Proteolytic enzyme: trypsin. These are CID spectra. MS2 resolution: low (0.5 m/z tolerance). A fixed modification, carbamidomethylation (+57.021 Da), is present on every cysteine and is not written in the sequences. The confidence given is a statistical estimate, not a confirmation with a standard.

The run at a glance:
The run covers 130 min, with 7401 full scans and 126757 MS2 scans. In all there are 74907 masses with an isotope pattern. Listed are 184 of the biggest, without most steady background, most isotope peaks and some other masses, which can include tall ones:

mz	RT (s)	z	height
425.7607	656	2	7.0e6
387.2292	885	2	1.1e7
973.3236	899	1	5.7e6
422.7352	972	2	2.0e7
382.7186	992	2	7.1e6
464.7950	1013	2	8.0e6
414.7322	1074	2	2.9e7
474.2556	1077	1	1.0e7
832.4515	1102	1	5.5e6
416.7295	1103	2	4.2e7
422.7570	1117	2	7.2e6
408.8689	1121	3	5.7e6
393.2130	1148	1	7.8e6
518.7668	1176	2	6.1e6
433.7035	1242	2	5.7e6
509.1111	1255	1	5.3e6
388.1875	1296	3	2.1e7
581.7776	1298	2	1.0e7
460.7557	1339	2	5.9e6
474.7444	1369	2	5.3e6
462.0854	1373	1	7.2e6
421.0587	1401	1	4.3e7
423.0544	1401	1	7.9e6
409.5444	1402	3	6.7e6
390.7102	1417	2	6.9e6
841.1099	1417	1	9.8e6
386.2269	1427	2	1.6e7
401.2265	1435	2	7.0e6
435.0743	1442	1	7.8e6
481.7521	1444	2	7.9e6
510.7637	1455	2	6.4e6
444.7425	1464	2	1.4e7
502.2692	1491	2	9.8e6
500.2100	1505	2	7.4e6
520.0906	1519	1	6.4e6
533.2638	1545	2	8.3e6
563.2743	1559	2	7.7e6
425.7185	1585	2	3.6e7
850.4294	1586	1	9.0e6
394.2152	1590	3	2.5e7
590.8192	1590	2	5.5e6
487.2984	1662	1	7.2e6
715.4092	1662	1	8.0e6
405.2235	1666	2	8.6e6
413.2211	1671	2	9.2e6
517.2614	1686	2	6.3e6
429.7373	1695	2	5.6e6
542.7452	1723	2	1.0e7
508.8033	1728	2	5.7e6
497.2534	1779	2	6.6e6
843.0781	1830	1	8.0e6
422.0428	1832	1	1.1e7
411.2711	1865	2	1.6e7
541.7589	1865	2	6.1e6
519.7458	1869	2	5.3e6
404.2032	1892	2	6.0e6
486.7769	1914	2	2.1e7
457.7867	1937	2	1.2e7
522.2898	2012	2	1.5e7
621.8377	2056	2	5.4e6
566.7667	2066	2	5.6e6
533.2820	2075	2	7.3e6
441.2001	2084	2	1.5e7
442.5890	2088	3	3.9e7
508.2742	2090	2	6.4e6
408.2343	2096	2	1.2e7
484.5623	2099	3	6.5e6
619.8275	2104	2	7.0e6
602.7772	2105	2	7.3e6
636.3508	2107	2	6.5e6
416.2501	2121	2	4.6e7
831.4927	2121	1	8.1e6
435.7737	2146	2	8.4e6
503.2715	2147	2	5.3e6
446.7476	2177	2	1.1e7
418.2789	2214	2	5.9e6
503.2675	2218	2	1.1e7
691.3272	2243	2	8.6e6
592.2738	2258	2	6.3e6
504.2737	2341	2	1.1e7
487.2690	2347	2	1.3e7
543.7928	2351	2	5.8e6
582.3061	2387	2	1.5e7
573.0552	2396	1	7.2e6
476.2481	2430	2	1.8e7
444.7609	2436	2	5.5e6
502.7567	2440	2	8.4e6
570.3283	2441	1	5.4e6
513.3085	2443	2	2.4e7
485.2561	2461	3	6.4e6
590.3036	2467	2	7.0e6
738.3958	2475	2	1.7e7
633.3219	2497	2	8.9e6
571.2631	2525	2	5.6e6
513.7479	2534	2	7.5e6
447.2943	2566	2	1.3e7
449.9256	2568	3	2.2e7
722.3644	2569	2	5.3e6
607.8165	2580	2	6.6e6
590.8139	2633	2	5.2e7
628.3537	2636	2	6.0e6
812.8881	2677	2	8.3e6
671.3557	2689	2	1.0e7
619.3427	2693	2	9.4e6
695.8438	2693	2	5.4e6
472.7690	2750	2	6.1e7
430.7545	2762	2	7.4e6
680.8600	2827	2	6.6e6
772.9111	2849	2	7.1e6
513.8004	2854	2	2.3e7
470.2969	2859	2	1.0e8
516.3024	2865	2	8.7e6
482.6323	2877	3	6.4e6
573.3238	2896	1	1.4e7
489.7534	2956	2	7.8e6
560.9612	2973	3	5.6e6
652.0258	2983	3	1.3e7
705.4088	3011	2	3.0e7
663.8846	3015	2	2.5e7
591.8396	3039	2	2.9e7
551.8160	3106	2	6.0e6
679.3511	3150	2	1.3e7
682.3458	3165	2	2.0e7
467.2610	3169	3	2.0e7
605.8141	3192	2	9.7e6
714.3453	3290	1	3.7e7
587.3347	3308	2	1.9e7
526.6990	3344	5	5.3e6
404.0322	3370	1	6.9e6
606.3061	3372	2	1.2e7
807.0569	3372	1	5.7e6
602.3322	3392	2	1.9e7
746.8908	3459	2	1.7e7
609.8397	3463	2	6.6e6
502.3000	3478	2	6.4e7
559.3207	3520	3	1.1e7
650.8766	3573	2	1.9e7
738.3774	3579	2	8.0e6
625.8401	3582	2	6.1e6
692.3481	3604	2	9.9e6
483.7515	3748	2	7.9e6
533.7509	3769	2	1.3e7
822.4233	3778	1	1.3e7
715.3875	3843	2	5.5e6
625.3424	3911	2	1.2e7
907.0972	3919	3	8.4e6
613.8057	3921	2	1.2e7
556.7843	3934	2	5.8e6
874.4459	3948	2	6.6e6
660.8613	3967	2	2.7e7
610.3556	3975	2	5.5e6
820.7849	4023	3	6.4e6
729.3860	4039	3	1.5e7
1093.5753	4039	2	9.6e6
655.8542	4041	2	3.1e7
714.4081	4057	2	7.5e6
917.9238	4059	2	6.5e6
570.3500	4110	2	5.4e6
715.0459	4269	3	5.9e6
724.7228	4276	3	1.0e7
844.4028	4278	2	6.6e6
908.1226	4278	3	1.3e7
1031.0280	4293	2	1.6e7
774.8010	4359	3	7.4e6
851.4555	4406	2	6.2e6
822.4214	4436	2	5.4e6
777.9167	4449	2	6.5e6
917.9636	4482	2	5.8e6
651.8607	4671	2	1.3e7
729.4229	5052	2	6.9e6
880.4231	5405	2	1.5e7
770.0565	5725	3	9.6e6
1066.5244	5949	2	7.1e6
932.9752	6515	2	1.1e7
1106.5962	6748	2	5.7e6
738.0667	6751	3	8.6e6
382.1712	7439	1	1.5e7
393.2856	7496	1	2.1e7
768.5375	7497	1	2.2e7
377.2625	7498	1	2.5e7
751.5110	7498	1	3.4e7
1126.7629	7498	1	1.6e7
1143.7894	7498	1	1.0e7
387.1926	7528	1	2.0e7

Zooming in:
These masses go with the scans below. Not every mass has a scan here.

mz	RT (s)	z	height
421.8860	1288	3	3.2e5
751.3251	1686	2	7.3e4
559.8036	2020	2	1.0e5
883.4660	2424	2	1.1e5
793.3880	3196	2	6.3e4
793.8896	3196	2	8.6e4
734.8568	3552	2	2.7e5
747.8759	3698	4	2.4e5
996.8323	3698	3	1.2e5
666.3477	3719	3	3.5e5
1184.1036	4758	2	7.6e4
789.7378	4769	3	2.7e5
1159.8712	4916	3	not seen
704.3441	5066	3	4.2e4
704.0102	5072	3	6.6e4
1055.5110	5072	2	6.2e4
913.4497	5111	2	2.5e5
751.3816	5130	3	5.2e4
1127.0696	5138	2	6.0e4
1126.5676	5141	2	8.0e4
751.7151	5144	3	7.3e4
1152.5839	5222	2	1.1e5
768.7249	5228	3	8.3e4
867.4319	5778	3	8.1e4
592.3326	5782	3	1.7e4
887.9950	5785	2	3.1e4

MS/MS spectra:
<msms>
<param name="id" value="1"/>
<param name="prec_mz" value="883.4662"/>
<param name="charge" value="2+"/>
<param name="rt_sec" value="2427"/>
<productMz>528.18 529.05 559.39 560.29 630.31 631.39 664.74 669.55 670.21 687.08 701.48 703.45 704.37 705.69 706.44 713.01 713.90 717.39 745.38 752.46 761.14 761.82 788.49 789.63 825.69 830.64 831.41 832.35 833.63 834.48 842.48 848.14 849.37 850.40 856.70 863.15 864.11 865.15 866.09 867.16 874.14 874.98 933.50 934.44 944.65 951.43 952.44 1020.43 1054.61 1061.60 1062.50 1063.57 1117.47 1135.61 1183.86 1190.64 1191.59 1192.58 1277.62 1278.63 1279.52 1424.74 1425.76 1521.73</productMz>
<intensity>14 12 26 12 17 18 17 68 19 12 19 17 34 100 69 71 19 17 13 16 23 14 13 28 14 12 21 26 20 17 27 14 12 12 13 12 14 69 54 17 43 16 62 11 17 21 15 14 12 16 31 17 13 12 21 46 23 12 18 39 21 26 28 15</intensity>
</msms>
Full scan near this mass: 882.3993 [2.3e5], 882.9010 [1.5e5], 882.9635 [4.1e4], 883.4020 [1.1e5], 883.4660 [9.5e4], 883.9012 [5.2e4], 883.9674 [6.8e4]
Peak identities: y5 (630.31), y6 (717.39), y7 (832.35), y8 (933.50), y9 (1020.43), y11 (1190.64), y13 (1424.74), y13 2+ (713.01), b8 (745.38), b12 (1135.61), b12-H2O (1117.47), prec-H2O 2+ (874.14), y8 isotope (934.44), y11 isotope (1191.59), y13 isotope (1425.76)
Top hit: LGAVPHGLSTDSEVVQR selected as M+1
Reliability: very strong, 99%

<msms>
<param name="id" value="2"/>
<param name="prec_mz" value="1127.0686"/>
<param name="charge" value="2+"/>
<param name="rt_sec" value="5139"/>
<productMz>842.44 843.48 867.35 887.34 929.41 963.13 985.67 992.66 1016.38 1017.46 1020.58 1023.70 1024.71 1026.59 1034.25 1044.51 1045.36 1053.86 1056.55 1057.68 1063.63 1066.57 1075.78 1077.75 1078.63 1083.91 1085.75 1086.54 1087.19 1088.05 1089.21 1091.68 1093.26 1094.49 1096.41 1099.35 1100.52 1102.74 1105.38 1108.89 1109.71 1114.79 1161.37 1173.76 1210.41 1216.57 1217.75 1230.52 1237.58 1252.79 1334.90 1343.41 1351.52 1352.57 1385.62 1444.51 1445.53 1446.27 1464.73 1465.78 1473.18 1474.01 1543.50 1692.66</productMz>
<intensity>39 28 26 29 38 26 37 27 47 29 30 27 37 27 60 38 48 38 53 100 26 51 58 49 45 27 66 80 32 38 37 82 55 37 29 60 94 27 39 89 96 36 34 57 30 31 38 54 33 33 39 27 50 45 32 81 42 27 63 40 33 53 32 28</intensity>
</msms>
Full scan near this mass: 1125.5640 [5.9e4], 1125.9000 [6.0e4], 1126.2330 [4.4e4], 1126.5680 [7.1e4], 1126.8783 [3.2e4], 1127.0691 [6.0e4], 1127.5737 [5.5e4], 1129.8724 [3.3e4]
Peak identities: y10 (1034.25), y13 (1351.52), y14 (1464.73), b9 (1016.38), b9 isotope (1017.46), y13 isotope (1352.57), y14 isotope (1465.78)
Top hit: SNFLVQVLDDSDDATTSALIK selected as M+1
Reliability: weak, 60%
Alternative assignments: CVVTVSAGLNHVDLPECARR (very weak, 5%)

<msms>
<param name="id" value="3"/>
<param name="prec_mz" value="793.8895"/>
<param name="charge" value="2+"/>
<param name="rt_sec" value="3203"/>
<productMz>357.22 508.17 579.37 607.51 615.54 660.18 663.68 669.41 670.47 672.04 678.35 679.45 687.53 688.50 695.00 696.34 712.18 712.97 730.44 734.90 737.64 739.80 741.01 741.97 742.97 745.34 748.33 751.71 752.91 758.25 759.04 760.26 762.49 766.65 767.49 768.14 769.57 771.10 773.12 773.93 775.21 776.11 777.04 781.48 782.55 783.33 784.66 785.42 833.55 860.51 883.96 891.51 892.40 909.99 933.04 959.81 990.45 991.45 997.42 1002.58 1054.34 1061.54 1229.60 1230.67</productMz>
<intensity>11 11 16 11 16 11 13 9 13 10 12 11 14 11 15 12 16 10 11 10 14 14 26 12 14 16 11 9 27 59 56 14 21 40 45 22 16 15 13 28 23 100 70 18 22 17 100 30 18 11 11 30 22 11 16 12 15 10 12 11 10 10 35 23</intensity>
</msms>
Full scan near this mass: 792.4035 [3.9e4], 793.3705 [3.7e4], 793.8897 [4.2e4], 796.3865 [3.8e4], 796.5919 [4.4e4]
Peak identities: y7 (891.51), y8 (990.45), y9 (1061.54), y11 (1229.60), y11 2+ (615.54), y12 2+ (672.04), b3 (357.22), b10 (1054.34), b5-NH3 (508.17), b6-NH3 (579.37), b7-NH3 (678.35), prec-H2O 2+ (784.66), y8 isotope (991.45), y11 isotope (1230.67)
Top hit: QDLPAAVTEEELDR selected as M+1
Reliability: moderate, 70%

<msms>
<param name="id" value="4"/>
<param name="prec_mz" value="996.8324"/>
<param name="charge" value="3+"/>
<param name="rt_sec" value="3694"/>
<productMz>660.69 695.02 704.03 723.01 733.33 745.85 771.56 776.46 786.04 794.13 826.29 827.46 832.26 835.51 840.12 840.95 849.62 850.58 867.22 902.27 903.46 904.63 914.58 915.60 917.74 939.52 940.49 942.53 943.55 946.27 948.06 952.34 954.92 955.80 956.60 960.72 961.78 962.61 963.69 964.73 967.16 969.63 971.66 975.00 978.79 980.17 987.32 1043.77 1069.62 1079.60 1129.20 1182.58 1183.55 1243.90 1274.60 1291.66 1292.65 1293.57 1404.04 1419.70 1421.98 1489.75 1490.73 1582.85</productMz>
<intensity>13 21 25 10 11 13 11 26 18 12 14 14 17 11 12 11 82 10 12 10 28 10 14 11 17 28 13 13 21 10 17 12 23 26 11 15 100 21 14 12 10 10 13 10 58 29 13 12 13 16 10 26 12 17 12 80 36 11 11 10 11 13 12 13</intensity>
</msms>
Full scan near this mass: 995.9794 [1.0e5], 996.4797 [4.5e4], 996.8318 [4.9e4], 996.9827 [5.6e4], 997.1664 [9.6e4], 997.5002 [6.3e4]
Peak identities: y6 (733.33), y7 (832.26), y8 (903.46), y11 (1291.66), y12 (1419.70), y13 (1582.85), y14 2+ (835.51), b7 (939.52), b9 (1182.58), b11 2+ (704.03), b13 2+ (849.62), b15 2+ (961.78), b16 2+ (1043.77), b20 2+ (1243.90), b23 2+ (1421.98), y11-NH3 (1274.60), b12-H2O 2+ (776.46), y8 isotope (904.63), b7 isotope (940.49), b9 isotope (1183.55), y11 isotope (1292.65)
Top hit: RLEQWLIENHSYQPQYAVTELNEK
Reliability: very strong, 99%

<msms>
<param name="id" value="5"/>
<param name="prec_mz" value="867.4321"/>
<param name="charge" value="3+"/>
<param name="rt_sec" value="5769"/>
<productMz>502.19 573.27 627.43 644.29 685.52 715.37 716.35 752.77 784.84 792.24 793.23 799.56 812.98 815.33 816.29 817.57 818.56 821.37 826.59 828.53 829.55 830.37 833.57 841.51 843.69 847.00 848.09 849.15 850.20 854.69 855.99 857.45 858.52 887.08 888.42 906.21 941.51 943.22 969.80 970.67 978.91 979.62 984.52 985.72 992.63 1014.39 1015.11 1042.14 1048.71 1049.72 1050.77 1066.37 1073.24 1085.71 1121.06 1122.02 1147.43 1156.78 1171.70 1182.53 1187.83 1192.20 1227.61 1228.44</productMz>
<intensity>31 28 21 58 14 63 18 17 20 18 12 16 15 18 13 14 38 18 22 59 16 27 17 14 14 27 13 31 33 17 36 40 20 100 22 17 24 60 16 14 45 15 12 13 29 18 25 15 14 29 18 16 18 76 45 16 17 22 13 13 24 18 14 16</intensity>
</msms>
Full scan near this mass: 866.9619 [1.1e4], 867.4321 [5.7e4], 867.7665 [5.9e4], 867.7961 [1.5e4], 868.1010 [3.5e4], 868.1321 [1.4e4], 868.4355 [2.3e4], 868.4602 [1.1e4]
Peak identities: y6 (502.19), y7 (573.27), y8 (644.29), y9 (715.37), y10 (828.53), y11 (941.51), y14 2+ (627.43), y17 2+ (799.56), y21 2+ (992.63), b8 (888.42), b15 2+ (830.37), b16 2+ (887.08), b17 2+ (943.22), b18 2+ (978.91), b19 2+ (1014.39), b21 2+ (1085.71), b22 2+ (1121.06), b24 2+ (1192.20), b25 2+ or y25-H2O 2+ (1227.61), y9 isotope (716.35), y10 isotope (829.55)
Top hit: QFDLLGDVDNDDPSQLLAAAAAAAAK
Reliability: very strong, 99%

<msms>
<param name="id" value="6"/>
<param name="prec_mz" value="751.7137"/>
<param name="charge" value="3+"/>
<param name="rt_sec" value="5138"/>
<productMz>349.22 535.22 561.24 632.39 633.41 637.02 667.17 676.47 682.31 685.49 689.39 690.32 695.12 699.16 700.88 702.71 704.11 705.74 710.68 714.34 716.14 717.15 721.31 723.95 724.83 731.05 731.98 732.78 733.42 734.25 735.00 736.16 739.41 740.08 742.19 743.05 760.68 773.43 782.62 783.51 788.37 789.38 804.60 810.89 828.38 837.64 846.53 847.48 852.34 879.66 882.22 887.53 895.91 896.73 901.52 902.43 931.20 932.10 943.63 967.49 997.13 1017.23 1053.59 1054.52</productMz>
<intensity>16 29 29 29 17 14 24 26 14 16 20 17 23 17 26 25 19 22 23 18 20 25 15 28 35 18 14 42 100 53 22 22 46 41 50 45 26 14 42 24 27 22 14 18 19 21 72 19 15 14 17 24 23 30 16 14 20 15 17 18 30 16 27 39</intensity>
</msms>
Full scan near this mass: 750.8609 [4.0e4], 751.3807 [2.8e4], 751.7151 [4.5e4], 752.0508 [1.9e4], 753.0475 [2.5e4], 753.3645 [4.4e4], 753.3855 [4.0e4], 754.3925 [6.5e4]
Peak identities: y6 (632.39), y7 (733.42), y8 (804.60), y13 2+ (676.47), y14 2+ (732.78), y15 2+ (782.62), y16 2+ (846.53), b3 (349.22), b6 (689.39), b7 (788.37), b8 (901.52), b13 2+ (724.83), b15 2+ (810.89), b19 2+ (997.13), b20 2+ (1053.59), b5 or y11 2+ (561.24), y17 2+ or b17-H2O 2+ (895.91), y7 isotope (734.25)
Top hit: SNFLVQVLDDSDDATTSALIK selected as M+1
Reliability: strong, 90%

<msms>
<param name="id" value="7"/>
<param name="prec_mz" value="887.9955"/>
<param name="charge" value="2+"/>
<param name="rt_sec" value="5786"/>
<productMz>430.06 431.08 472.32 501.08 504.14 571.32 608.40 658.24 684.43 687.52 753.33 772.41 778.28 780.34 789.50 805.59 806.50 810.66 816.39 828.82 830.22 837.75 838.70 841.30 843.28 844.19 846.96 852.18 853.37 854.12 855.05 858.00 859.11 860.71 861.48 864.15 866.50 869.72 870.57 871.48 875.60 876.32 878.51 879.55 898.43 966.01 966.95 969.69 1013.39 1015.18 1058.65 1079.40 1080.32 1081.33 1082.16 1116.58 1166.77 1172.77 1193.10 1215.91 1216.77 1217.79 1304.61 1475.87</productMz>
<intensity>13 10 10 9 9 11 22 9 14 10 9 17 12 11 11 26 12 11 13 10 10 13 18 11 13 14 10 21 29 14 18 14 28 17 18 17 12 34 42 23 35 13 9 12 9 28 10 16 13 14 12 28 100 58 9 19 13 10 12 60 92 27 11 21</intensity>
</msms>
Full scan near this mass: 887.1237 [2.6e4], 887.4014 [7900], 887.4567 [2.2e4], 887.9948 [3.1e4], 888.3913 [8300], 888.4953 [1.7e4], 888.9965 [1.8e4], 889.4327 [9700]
Peak identities: y4 (472.32), y5 (571.32), y6 (684.43), y8 (898.43), y9 (969.69), y10 (1116.58), y12 (1304.61), y14 (1475.87), b7-NH3 (789.50)
Top hit: WIGNSTFADVLVILAR
Reliability: strong, 90%

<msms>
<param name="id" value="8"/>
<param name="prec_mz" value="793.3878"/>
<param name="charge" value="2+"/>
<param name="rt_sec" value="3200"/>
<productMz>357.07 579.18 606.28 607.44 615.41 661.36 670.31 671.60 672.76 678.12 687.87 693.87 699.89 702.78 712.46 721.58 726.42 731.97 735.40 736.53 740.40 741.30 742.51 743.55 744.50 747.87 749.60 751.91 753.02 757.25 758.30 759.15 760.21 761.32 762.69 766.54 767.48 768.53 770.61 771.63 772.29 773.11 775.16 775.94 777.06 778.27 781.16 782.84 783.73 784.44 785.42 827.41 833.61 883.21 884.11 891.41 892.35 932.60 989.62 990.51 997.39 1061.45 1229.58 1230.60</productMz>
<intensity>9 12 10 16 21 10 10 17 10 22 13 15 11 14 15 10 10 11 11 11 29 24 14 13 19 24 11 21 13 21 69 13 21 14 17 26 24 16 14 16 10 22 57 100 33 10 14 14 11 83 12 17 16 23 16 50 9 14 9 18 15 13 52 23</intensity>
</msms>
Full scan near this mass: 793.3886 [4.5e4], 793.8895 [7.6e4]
Peak identities: y5 (661.36), y7 (891.41), y8 (990.51), y9 (1061.45), y11 (1229.58), y11 2+ (615.41), b3 (357.07), b6-NH3 (579.18), prec-H2O 2+ (784.44), y7 isotope (892.35), y11 isotope (1230.60)
Top hit: QDLPAAVTEEELDR
Reliability: strong, 90%

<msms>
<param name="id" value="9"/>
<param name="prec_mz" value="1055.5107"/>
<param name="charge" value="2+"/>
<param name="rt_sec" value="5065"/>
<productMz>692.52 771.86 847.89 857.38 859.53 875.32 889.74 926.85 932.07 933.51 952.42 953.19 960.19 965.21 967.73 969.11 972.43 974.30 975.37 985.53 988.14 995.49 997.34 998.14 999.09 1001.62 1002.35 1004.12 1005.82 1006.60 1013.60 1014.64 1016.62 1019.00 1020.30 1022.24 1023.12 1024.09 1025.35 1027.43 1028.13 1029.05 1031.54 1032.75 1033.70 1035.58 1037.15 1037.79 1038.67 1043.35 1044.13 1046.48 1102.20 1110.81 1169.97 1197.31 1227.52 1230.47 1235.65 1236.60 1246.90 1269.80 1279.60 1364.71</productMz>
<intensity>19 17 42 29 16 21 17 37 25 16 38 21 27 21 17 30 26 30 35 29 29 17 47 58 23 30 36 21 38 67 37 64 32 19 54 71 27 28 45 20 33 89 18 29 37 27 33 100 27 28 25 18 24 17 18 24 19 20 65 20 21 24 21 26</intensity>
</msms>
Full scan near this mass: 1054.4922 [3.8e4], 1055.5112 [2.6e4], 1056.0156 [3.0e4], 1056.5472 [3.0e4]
Peak identities: y6 (692.52), y8 (952.42), y10 (1235.65), y11 (1364.71), y18 2+ (1020.30), b9 (875.32), y9-H2O (1031.54), b9-H2O (857.38), b10-H2O (1043.35), prec-H2O 2+ (1046.48), y10 isotope (1236.60)
Top hit: AATADSTQEWPFLMEALTK
Reliability: strong, 90%

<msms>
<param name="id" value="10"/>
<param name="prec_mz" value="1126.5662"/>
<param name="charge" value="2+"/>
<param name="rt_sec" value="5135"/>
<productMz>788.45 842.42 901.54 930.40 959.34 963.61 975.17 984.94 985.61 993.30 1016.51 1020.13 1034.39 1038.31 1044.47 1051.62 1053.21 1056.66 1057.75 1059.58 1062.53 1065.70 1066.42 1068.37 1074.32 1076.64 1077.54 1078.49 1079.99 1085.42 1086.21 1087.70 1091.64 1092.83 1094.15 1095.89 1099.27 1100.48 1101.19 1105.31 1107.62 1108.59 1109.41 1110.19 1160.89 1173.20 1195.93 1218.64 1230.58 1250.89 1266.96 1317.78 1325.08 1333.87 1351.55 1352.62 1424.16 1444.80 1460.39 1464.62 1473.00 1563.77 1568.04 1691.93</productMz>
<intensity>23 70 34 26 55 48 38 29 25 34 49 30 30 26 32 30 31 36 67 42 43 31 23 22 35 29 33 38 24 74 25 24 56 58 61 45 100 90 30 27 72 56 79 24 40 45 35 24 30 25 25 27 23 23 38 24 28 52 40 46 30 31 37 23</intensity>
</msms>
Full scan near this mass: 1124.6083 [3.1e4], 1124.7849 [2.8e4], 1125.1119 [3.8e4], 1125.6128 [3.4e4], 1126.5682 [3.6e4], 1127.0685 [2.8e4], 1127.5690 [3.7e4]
Peak identities: y10 (1034.39), y13 (1351.55), y14 (1464.62), y15 (1563.77), y16 (1691.93), b7 (788.45), b8 (901.54), b9 (1016.51), b11 (1218.64), y13 isotope (1352.62)
Top hit: SNFLVQVLDDSDDATTSALIK
Reliability: strong, 90%

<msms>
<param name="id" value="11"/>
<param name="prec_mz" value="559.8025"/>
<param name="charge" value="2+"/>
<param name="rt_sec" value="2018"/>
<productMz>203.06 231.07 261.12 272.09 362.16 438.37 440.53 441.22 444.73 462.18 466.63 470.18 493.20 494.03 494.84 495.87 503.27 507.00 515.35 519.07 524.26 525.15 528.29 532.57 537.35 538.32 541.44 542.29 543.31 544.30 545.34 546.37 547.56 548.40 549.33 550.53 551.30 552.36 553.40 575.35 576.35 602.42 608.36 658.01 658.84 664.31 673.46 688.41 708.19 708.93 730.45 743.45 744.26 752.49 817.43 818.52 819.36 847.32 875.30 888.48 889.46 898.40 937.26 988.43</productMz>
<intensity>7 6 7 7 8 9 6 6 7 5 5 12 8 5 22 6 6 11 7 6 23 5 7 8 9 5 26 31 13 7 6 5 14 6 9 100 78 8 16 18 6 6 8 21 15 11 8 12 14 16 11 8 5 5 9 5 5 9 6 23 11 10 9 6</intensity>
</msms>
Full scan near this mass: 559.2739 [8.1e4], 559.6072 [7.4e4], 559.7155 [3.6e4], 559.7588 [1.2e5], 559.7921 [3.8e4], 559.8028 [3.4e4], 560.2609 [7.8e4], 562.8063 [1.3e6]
Peak identities: y4 (503.27), y5 (602.42), y6 (673.46), y8 (817.43), y9 (888.48), y9 2+ (444.73), b2 (231.07), a2 (203.06), y7 or b8 (730.45), prec-H2O 2+ (550.53), y8 isotope (818.52), y9 isotope (889.46)
Top hit: MVASGAVNTLR
Reliability: very strong, 99%

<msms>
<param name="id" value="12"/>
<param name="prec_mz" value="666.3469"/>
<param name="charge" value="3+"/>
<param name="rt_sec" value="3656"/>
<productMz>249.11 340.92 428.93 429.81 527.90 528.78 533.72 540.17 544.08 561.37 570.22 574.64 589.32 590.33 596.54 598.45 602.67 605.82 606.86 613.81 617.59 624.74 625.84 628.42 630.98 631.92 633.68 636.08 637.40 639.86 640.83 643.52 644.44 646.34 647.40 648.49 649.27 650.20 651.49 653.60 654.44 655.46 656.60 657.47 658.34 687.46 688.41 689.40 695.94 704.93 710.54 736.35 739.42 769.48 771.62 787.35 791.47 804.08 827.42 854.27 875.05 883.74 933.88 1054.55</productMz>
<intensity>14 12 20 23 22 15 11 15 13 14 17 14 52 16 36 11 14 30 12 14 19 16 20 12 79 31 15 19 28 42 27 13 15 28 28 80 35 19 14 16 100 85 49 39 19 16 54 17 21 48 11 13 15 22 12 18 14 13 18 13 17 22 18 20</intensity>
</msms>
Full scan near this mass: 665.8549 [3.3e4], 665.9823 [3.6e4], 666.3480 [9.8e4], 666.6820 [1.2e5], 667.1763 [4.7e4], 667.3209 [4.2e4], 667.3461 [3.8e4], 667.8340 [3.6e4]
Peak identities: y5 (589.32), y6 (688.41), y7 (787.35), y15 2+ (791.47), b11 2+ (570.22), b12 2+ (605.82), b14 2+ (704.93), b17 2+ (883.74), b15 2+ or y7-H2O (769.48), y5 isotope (590.33), y6 isotope (689.40)
Top hit: SSIQLHLDGSTAVVEDIGR
Reliability: strong, 90%

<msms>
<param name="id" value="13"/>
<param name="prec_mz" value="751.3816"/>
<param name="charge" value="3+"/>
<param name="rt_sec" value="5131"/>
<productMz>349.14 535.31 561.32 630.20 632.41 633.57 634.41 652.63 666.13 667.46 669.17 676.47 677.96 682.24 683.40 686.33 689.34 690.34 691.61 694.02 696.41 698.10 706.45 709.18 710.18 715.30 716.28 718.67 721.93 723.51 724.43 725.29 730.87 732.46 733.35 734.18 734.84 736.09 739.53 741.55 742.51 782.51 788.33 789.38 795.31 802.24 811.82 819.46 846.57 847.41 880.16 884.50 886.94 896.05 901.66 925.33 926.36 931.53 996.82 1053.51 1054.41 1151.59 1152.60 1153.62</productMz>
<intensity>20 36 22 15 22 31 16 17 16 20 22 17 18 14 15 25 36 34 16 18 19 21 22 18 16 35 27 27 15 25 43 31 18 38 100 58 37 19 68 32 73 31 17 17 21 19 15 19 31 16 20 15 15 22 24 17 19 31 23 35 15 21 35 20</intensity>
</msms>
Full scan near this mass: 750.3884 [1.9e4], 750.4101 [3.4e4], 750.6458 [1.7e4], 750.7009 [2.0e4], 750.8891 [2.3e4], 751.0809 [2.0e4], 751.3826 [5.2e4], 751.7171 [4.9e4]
Peak identities: y6 (632.41), y7 (733.35), y13 2+ (676.47), y15 2+ (782.51), y16 2+ (846.57), b3 (349.14), b6 (689.34), b7 (788.33), b20 2+ (1053.51), b8-NH3 (884.50), b18-H2O 2+ (931.53), b5 or y11 2+ (561.32), b12 2+ or y13-H2O 2+ (667.46), y17 2+ or b17-H2O 2+ (896.05), y7 isotope (734.18)
Top hit: SNFLVQVLDDSDDATTSALIK
Reliability: strong, 90%

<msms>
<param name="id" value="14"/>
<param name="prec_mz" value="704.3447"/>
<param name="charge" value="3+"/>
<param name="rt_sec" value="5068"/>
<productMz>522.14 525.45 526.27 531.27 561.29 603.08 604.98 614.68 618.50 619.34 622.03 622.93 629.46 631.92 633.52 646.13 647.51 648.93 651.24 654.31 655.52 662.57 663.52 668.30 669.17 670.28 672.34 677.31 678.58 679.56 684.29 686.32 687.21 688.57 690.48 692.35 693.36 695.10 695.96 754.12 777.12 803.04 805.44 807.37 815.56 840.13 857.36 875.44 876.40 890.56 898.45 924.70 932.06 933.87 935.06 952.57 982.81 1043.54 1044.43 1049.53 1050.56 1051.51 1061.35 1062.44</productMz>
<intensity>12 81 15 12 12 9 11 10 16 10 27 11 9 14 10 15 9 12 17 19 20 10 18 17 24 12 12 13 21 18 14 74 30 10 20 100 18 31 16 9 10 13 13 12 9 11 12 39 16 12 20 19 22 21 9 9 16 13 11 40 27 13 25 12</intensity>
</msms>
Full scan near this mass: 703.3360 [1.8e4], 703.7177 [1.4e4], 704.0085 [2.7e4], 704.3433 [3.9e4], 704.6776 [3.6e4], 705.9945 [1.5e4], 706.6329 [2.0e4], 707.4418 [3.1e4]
Peak identities: y5 (561.29), y6 (692.35), y7 (805.44), y8 (952.57), y9 (1049.53), y9 2+ (525.45), y10 2+ (618.50), y15 2+ (898.45), b10 (1061.35), b10 2+ (531.27), b15 2+ (840.13), b17 2+ (932.06), b9 or b16 2+ (875.44), y6 isotope (693.36), y9 isotope (1050.56), b10 isotope (1062.44)
Top hit: AATADSTQEWPFLMEALTK selected as M+1
Reliability: very strong, 99%

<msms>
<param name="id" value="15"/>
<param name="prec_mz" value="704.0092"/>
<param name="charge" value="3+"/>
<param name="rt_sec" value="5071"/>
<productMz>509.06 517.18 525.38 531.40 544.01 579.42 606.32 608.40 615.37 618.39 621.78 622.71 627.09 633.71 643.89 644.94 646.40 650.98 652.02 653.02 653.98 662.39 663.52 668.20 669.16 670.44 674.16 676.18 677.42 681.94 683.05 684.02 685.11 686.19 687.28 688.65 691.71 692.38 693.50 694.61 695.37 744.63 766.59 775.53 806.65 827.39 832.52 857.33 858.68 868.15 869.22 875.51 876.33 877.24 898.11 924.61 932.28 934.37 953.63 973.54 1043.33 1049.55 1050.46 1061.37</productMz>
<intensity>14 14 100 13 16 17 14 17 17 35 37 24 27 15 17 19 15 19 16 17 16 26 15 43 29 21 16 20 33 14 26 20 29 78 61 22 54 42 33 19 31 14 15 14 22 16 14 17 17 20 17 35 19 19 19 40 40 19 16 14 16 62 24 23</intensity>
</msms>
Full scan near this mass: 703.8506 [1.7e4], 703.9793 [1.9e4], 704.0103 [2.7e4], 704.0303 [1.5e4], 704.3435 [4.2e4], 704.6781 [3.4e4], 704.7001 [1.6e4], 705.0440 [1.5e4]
Peak identities: y6 (692.38), y9 (1049.55), y9 2+ (525.38), y11 2+ (683.05), b6 (517.18), b10 (1061.37), b10 2+ (531.40), b14 2+ (775.53), b17 2+ (932.28), y10 2+ or b7 (618.39), b16 2+ or b9 (875.51), y9 isotope (1050.46)
Top hit: AATADSTQEWPFLMEALTK
Reliability: strong, 90%

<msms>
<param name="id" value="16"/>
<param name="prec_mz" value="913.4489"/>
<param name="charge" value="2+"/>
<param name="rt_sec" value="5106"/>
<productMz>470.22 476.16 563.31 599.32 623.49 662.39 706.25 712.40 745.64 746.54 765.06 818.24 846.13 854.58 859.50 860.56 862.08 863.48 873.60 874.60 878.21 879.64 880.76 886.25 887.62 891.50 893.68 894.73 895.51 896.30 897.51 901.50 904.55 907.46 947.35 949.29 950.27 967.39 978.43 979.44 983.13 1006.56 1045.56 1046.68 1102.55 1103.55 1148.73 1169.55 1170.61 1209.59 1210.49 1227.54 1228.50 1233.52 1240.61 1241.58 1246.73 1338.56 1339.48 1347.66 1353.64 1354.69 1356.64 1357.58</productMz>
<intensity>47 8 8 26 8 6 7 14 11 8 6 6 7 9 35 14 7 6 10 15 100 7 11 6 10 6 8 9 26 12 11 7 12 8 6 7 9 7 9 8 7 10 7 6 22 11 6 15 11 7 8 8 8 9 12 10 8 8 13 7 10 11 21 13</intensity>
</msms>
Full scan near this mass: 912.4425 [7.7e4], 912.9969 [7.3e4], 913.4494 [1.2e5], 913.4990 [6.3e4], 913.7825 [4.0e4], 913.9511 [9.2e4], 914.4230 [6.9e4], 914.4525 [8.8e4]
Peak identities: y4 (470.22), y5 (599.32), y6 (712.40), y7 (859.50), y8 (1045.56), y9 (1102.55), y10 (1233.52), y11 (1347.66), b8 (967.39), b10 (1227.54), b11 (1356.64), b6-H2O (706.25), b8-H2O (949.29), b8-NH3 (950.27), b10-H2O (1209.59), b10-NH3 (1210.49), b11-H2O (1338.56), b11-NH3 (1339.48), prec-H2O 2+ (904.55), y7 isotope (860.56), y8 isotope (1046.68), y9 isotope (1103.55), b11 isotope (1357.58)
Top hit: SIDYNMGWFLEPVVR
Reliability: very strong, 99%

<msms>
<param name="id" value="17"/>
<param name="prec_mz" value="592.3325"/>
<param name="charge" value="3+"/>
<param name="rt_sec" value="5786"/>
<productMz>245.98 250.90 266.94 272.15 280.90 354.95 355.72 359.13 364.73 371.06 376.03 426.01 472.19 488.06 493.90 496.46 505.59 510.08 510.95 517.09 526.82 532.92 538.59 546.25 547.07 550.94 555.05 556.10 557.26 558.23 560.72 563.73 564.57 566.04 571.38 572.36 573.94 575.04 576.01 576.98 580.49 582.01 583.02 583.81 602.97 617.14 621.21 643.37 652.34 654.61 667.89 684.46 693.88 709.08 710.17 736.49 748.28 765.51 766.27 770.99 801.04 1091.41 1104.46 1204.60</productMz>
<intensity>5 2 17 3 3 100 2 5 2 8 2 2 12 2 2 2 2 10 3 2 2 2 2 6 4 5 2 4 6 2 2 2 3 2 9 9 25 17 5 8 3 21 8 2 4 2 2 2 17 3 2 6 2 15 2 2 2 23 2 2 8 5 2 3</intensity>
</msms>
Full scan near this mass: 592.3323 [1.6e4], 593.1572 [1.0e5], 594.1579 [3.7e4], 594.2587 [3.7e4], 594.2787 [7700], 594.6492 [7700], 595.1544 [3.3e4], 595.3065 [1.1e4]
The same neutral mass as scan 7, in a different charge state and at about the same time. Shared peaks include that scan's y4, y5 and y6.
Peak identities: y2 (245.98), y3 (359.13), y4 (472.19), y5 (571.38), y6 (684.46), b10 (1091.41), b10 2+ (546.25), b11 (1204.60), b11 2+ (602.97), b12 2+ (652.34), b13 2+ (709.08), b15 2+ (801.04), a2 (272.15), b14 2+ or y7-H2O (765.51)
Top hit: WIGNSTFADVLVILAR
Reliability: strong, 90%

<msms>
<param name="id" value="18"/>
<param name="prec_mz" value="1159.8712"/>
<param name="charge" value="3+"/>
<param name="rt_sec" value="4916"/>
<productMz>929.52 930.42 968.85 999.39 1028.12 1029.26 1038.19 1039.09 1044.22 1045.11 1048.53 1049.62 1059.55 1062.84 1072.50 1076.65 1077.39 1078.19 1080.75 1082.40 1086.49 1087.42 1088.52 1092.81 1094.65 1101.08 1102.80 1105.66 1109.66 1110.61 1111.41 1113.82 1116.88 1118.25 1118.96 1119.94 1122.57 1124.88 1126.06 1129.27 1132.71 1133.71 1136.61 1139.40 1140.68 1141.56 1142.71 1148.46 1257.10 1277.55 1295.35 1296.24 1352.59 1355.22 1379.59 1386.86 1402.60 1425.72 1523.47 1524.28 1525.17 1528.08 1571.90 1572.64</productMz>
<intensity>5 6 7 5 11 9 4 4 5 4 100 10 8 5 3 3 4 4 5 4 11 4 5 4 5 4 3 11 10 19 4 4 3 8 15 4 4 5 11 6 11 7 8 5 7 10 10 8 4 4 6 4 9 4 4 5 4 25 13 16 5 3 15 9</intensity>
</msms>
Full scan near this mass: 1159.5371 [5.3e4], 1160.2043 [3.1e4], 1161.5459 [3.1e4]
Peak identities: y7 (929.52), y9 (1141.56), y27 2+ (1523.47), y28 2+ (1571.90), y28 3+ (1048.53), b13 (1402.60)
Top hit: YGNPPVFITENGIADVEGDESMPDPLDDWKR selected as M+1
Reliability: moderate, 80%

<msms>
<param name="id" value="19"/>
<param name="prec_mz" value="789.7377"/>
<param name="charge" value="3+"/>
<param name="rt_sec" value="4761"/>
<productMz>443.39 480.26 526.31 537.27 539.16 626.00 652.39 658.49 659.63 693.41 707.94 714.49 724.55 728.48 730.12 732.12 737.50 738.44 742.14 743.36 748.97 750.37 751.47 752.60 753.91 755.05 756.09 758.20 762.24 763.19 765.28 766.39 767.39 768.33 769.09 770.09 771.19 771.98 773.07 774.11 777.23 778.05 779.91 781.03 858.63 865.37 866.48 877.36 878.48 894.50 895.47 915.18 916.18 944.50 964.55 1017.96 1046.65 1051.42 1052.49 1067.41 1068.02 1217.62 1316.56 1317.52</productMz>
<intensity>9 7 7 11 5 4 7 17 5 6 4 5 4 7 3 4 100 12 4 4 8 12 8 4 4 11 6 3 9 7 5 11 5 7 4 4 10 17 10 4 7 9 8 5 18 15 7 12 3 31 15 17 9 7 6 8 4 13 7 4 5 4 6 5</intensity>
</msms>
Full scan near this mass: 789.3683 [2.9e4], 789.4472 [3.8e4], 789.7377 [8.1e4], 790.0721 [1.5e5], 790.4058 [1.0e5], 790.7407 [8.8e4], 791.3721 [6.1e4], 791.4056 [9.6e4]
Peak identities: y4 (480.26), y5 (537.27), y7 (693.41), y8 (750.37), y9 (865.37), y10 (1051.42), y10 2+ (526.31), y14 2+ (737.50), y16 2+ (858.63), y17 2+ (915.18), y18 2+ (964.55), b4 (539.16), b5 (652.39), b6 (766.39), b7 (894.50), b10 (1217.62), b11 (1316.56), b17 2+ (944.50), b18 2+ (1017.96), b7-NH3 (877.36), b6 isotope (767.39), y9 isotope (866.48), b7-NH3 isotope (878.48), b7 isotope (895.47), y10 isotope (1052.49), b11 isotope (1317.52)
Top hit: IYYVLNQPPEVWDGGVGFVSK
Reliability: very strong, 99%

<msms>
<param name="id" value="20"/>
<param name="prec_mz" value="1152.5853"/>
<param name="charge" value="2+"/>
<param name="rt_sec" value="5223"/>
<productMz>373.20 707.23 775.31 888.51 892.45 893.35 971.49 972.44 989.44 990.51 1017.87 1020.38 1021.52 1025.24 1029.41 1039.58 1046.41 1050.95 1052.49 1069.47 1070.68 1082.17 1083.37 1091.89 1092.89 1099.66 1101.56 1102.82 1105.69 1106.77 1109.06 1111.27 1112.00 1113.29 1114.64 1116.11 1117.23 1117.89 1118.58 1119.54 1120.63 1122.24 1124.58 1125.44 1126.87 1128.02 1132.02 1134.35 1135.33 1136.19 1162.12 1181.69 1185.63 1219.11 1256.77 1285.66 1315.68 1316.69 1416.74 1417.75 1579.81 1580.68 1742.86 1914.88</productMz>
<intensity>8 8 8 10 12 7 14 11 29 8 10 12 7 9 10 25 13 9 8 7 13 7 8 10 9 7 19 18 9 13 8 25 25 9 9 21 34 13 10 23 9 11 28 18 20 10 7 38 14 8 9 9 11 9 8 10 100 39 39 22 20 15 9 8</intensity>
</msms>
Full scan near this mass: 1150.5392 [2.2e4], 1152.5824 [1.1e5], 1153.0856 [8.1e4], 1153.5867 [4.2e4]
Peak identities: y3 (373.20), y7 (892.45), y8 (1020.38), y9 (1119.54), y11 (1315.68), y12 (1416.74), y13 (1579.81), y14 (1742.86), y16 (1914.88), y17 2+ (1039.58), b7 (888.51), b8 (989.44), b10 (1185.63), y9-H2O (1101.56), b6-H2O (707.23), b8-H2O (971.49), b9-NH3 (1069.47), y7 isotope (893.35), b8 isotope (990.51), y8 isotope (1021.52), y9 isotope (1120.63), y11 isotope (1316.69), y12 isotope (1417.75), y13 isotope (1580.68)
Top hit: IIYGDYYTPVVQFMLQPEK
Reliability: very strong, 99%

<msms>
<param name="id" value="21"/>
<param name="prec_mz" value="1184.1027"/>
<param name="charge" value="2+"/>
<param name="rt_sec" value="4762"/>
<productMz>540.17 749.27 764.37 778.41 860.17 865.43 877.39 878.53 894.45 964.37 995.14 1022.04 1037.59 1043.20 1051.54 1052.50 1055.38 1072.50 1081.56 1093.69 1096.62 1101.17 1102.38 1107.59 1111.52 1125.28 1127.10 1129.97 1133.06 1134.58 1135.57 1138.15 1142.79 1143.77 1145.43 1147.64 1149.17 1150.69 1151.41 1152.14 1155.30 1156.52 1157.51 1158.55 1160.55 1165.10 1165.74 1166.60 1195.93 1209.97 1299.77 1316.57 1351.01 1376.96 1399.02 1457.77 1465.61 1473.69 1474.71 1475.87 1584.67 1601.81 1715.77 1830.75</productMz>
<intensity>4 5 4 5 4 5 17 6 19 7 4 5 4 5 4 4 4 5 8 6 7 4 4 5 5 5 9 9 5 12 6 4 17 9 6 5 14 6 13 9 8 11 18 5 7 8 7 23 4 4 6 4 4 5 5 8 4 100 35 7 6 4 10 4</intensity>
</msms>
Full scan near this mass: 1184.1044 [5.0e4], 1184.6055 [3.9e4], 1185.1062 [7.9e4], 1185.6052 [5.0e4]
Same neutral mass as scan 19, at another charge and at about the same time. Shared peaks include that scan's b7, b11, y9 and y10.
Peak identities: y9 (865.43), y10 (1051.54), y11 (1150.69), y14 (1473.69), y15 (1601.81), y16 (1715.77), b7 (894.45), b11 (1316.57), b16 (1830.75), y15-NH3 (1584.67), b6-NH3 (749.27), b7-NH3 (877.39), b7-NH3 isotope (878.53), y14 isotope (1474.71)
Top hit: IYYVLNQPPEVWDGGVGFVSK
Reliability: very strong, 99%

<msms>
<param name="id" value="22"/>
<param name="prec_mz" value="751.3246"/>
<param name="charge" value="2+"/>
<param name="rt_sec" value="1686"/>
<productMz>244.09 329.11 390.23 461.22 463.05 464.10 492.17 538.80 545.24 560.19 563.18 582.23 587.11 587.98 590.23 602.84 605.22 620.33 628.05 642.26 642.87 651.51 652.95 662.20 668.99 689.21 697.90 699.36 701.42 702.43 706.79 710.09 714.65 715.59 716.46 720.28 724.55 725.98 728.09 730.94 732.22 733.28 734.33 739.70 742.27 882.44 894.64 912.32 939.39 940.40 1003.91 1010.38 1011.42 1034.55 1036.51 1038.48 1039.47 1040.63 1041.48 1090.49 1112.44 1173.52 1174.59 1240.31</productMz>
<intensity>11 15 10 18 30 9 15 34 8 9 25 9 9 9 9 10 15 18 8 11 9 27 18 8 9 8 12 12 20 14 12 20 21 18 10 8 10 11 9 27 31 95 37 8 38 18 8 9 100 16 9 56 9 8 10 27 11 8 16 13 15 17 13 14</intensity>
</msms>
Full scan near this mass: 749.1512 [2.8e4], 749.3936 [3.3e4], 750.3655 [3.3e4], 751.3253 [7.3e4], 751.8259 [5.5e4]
Peak identities: y3 (390.23), y4 (461.22), y5 (590.23), y7 (882.44), y8 (939.39), y9 (1010.38), y10 (1173.52), y11 2+ (651.51), b3 (329.11), b4 (492.17), b5 (563.18), b6 (620.33), b8 (912.32), b9 (1041.48), b10 (1112.44), y2-H2O (244.09), b5-H2O (545.24), prec-H2O 2+ (742.27), y8 isotope (940.40), y9 isotope (1011.42), y10 isotope (1174.59)
Top hit: AEQYAGEYEAQDK
Reliability: very strong, 99%

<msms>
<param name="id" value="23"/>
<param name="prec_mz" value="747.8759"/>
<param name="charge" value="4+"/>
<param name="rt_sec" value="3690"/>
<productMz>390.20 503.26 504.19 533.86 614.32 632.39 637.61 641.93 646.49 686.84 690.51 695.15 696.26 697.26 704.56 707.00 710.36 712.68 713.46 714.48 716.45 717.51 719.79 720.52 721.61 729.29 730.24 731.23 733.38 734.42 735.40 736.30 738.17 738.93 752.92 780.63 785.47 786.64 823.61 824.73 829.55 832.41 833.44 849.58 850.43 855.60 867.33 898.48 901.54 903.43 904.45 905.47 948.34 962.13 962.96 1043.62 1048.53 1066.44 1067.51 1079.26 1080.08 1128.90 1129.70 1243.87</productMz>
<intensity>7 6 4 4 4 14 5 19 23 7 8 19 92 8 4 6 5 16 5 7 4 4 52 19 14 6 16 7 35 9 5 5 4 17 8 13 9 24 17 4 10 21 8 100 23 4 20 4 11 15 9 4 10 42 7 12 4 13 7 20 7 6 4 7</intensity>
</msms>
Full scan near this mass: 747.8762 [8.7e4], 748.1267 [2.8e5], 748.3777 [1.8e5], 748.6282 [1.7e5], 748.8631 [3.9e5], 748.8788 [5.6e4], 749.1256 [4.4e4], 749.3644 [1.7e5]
Same neutral mass as scan 4, in a different charge state and at about the same time. The peaks in common include scan 4's b13 2+, b15 2+, b16 2+, y6, y7 and y8.
Peak identities: y3 (390.20), y4 (503.26), y5 (632.39), y6 (733.38), y7 (832.41), y8 (903.43), y9 (1066.44), y9 2+ (533.86), y11 2+ (646.49), y12 2+ (710.36), b12 2+ (785.47), b13 2+ (849.58), b15 2+ (962.13), b15 3+ (641.93), b16 2+ (1043.62), b17 2+ (1079.26), b17 3+ (719.79), b19 3+ (786.64), b20 3+ (829.55), b21 3+ (867.33), b23 3+ (948.34), y5-H2O (614.32), y9-H2O (1048.53), b16 3+ or b5-NH3 (696.26), y6 isotope (734.42), y7 isotope (833.44), y8 isotope (904.45), y9 isotope (1067.51)
Top hit: RLEQWLIENHSYQPQYAVTELNEK
Reliability: very strong, 99%

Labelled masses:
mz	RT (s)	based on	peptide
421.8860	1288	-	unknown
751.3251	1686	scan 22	AEQYAGEYEAQDK
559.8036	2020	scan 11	MVASGAVNTLR
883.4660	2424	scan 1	LGAVPHGLSTDSEVVQR selected as M+1
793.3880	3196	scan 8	QDLPAAVTEEELDR
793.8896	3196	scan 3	QDLPAAVTEEELDR selected as M+1 (uncertain)
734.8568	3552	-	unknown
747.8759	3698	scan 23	RLEQWLIENHSYQPQYAVTELNEK
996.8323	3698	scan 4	RLEQWLIENHSYQPQYAVTELNEK
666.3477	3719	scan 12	SSIQLHLDGSTAVVEDIGR
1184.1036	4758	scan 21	IYYVLNQPPEVWDGGVGFVSK
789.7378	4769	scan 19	IYYVLNQPPEVWDGGVGFVSK
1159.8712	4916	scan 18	YGNPPVFITENGIADVEGDESMPDPLDDWKR selected as M+1 (uncertain)
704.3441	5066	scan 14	AATADSTQEWPFLMEALTK selected as M+1
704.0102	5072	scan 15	AATADSTQEWPFLMEALTK
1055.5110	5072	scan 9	AATADSTQEWPFLMEALTK
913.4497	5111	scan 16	SIDYNMGWFLEPVVR
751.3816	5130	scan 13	SNFLVQVLDDSDDATTSALIK
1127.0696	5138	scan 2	SNFLVQVLDDSDDATTSALIK selected as M+1 (uncertain)
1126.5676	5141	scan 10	SNFLVQVLDDSDDATTSALIK
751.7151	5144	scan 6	SNFLVQVLDDSDDATTSALIK selected as M+1
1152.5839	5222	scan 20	IIYGDYYTPVVQFMLQPEK
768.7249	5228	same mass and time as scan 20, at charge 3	IIYGDYYTPVVQFMLQPEK
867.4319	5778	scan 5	QFDLLGDVDNDDPSQLLAAAAAAAAK
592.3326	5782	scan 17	WIGNSTFADVLVILAR
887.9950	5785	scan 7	WIGNSTFADVLVILAR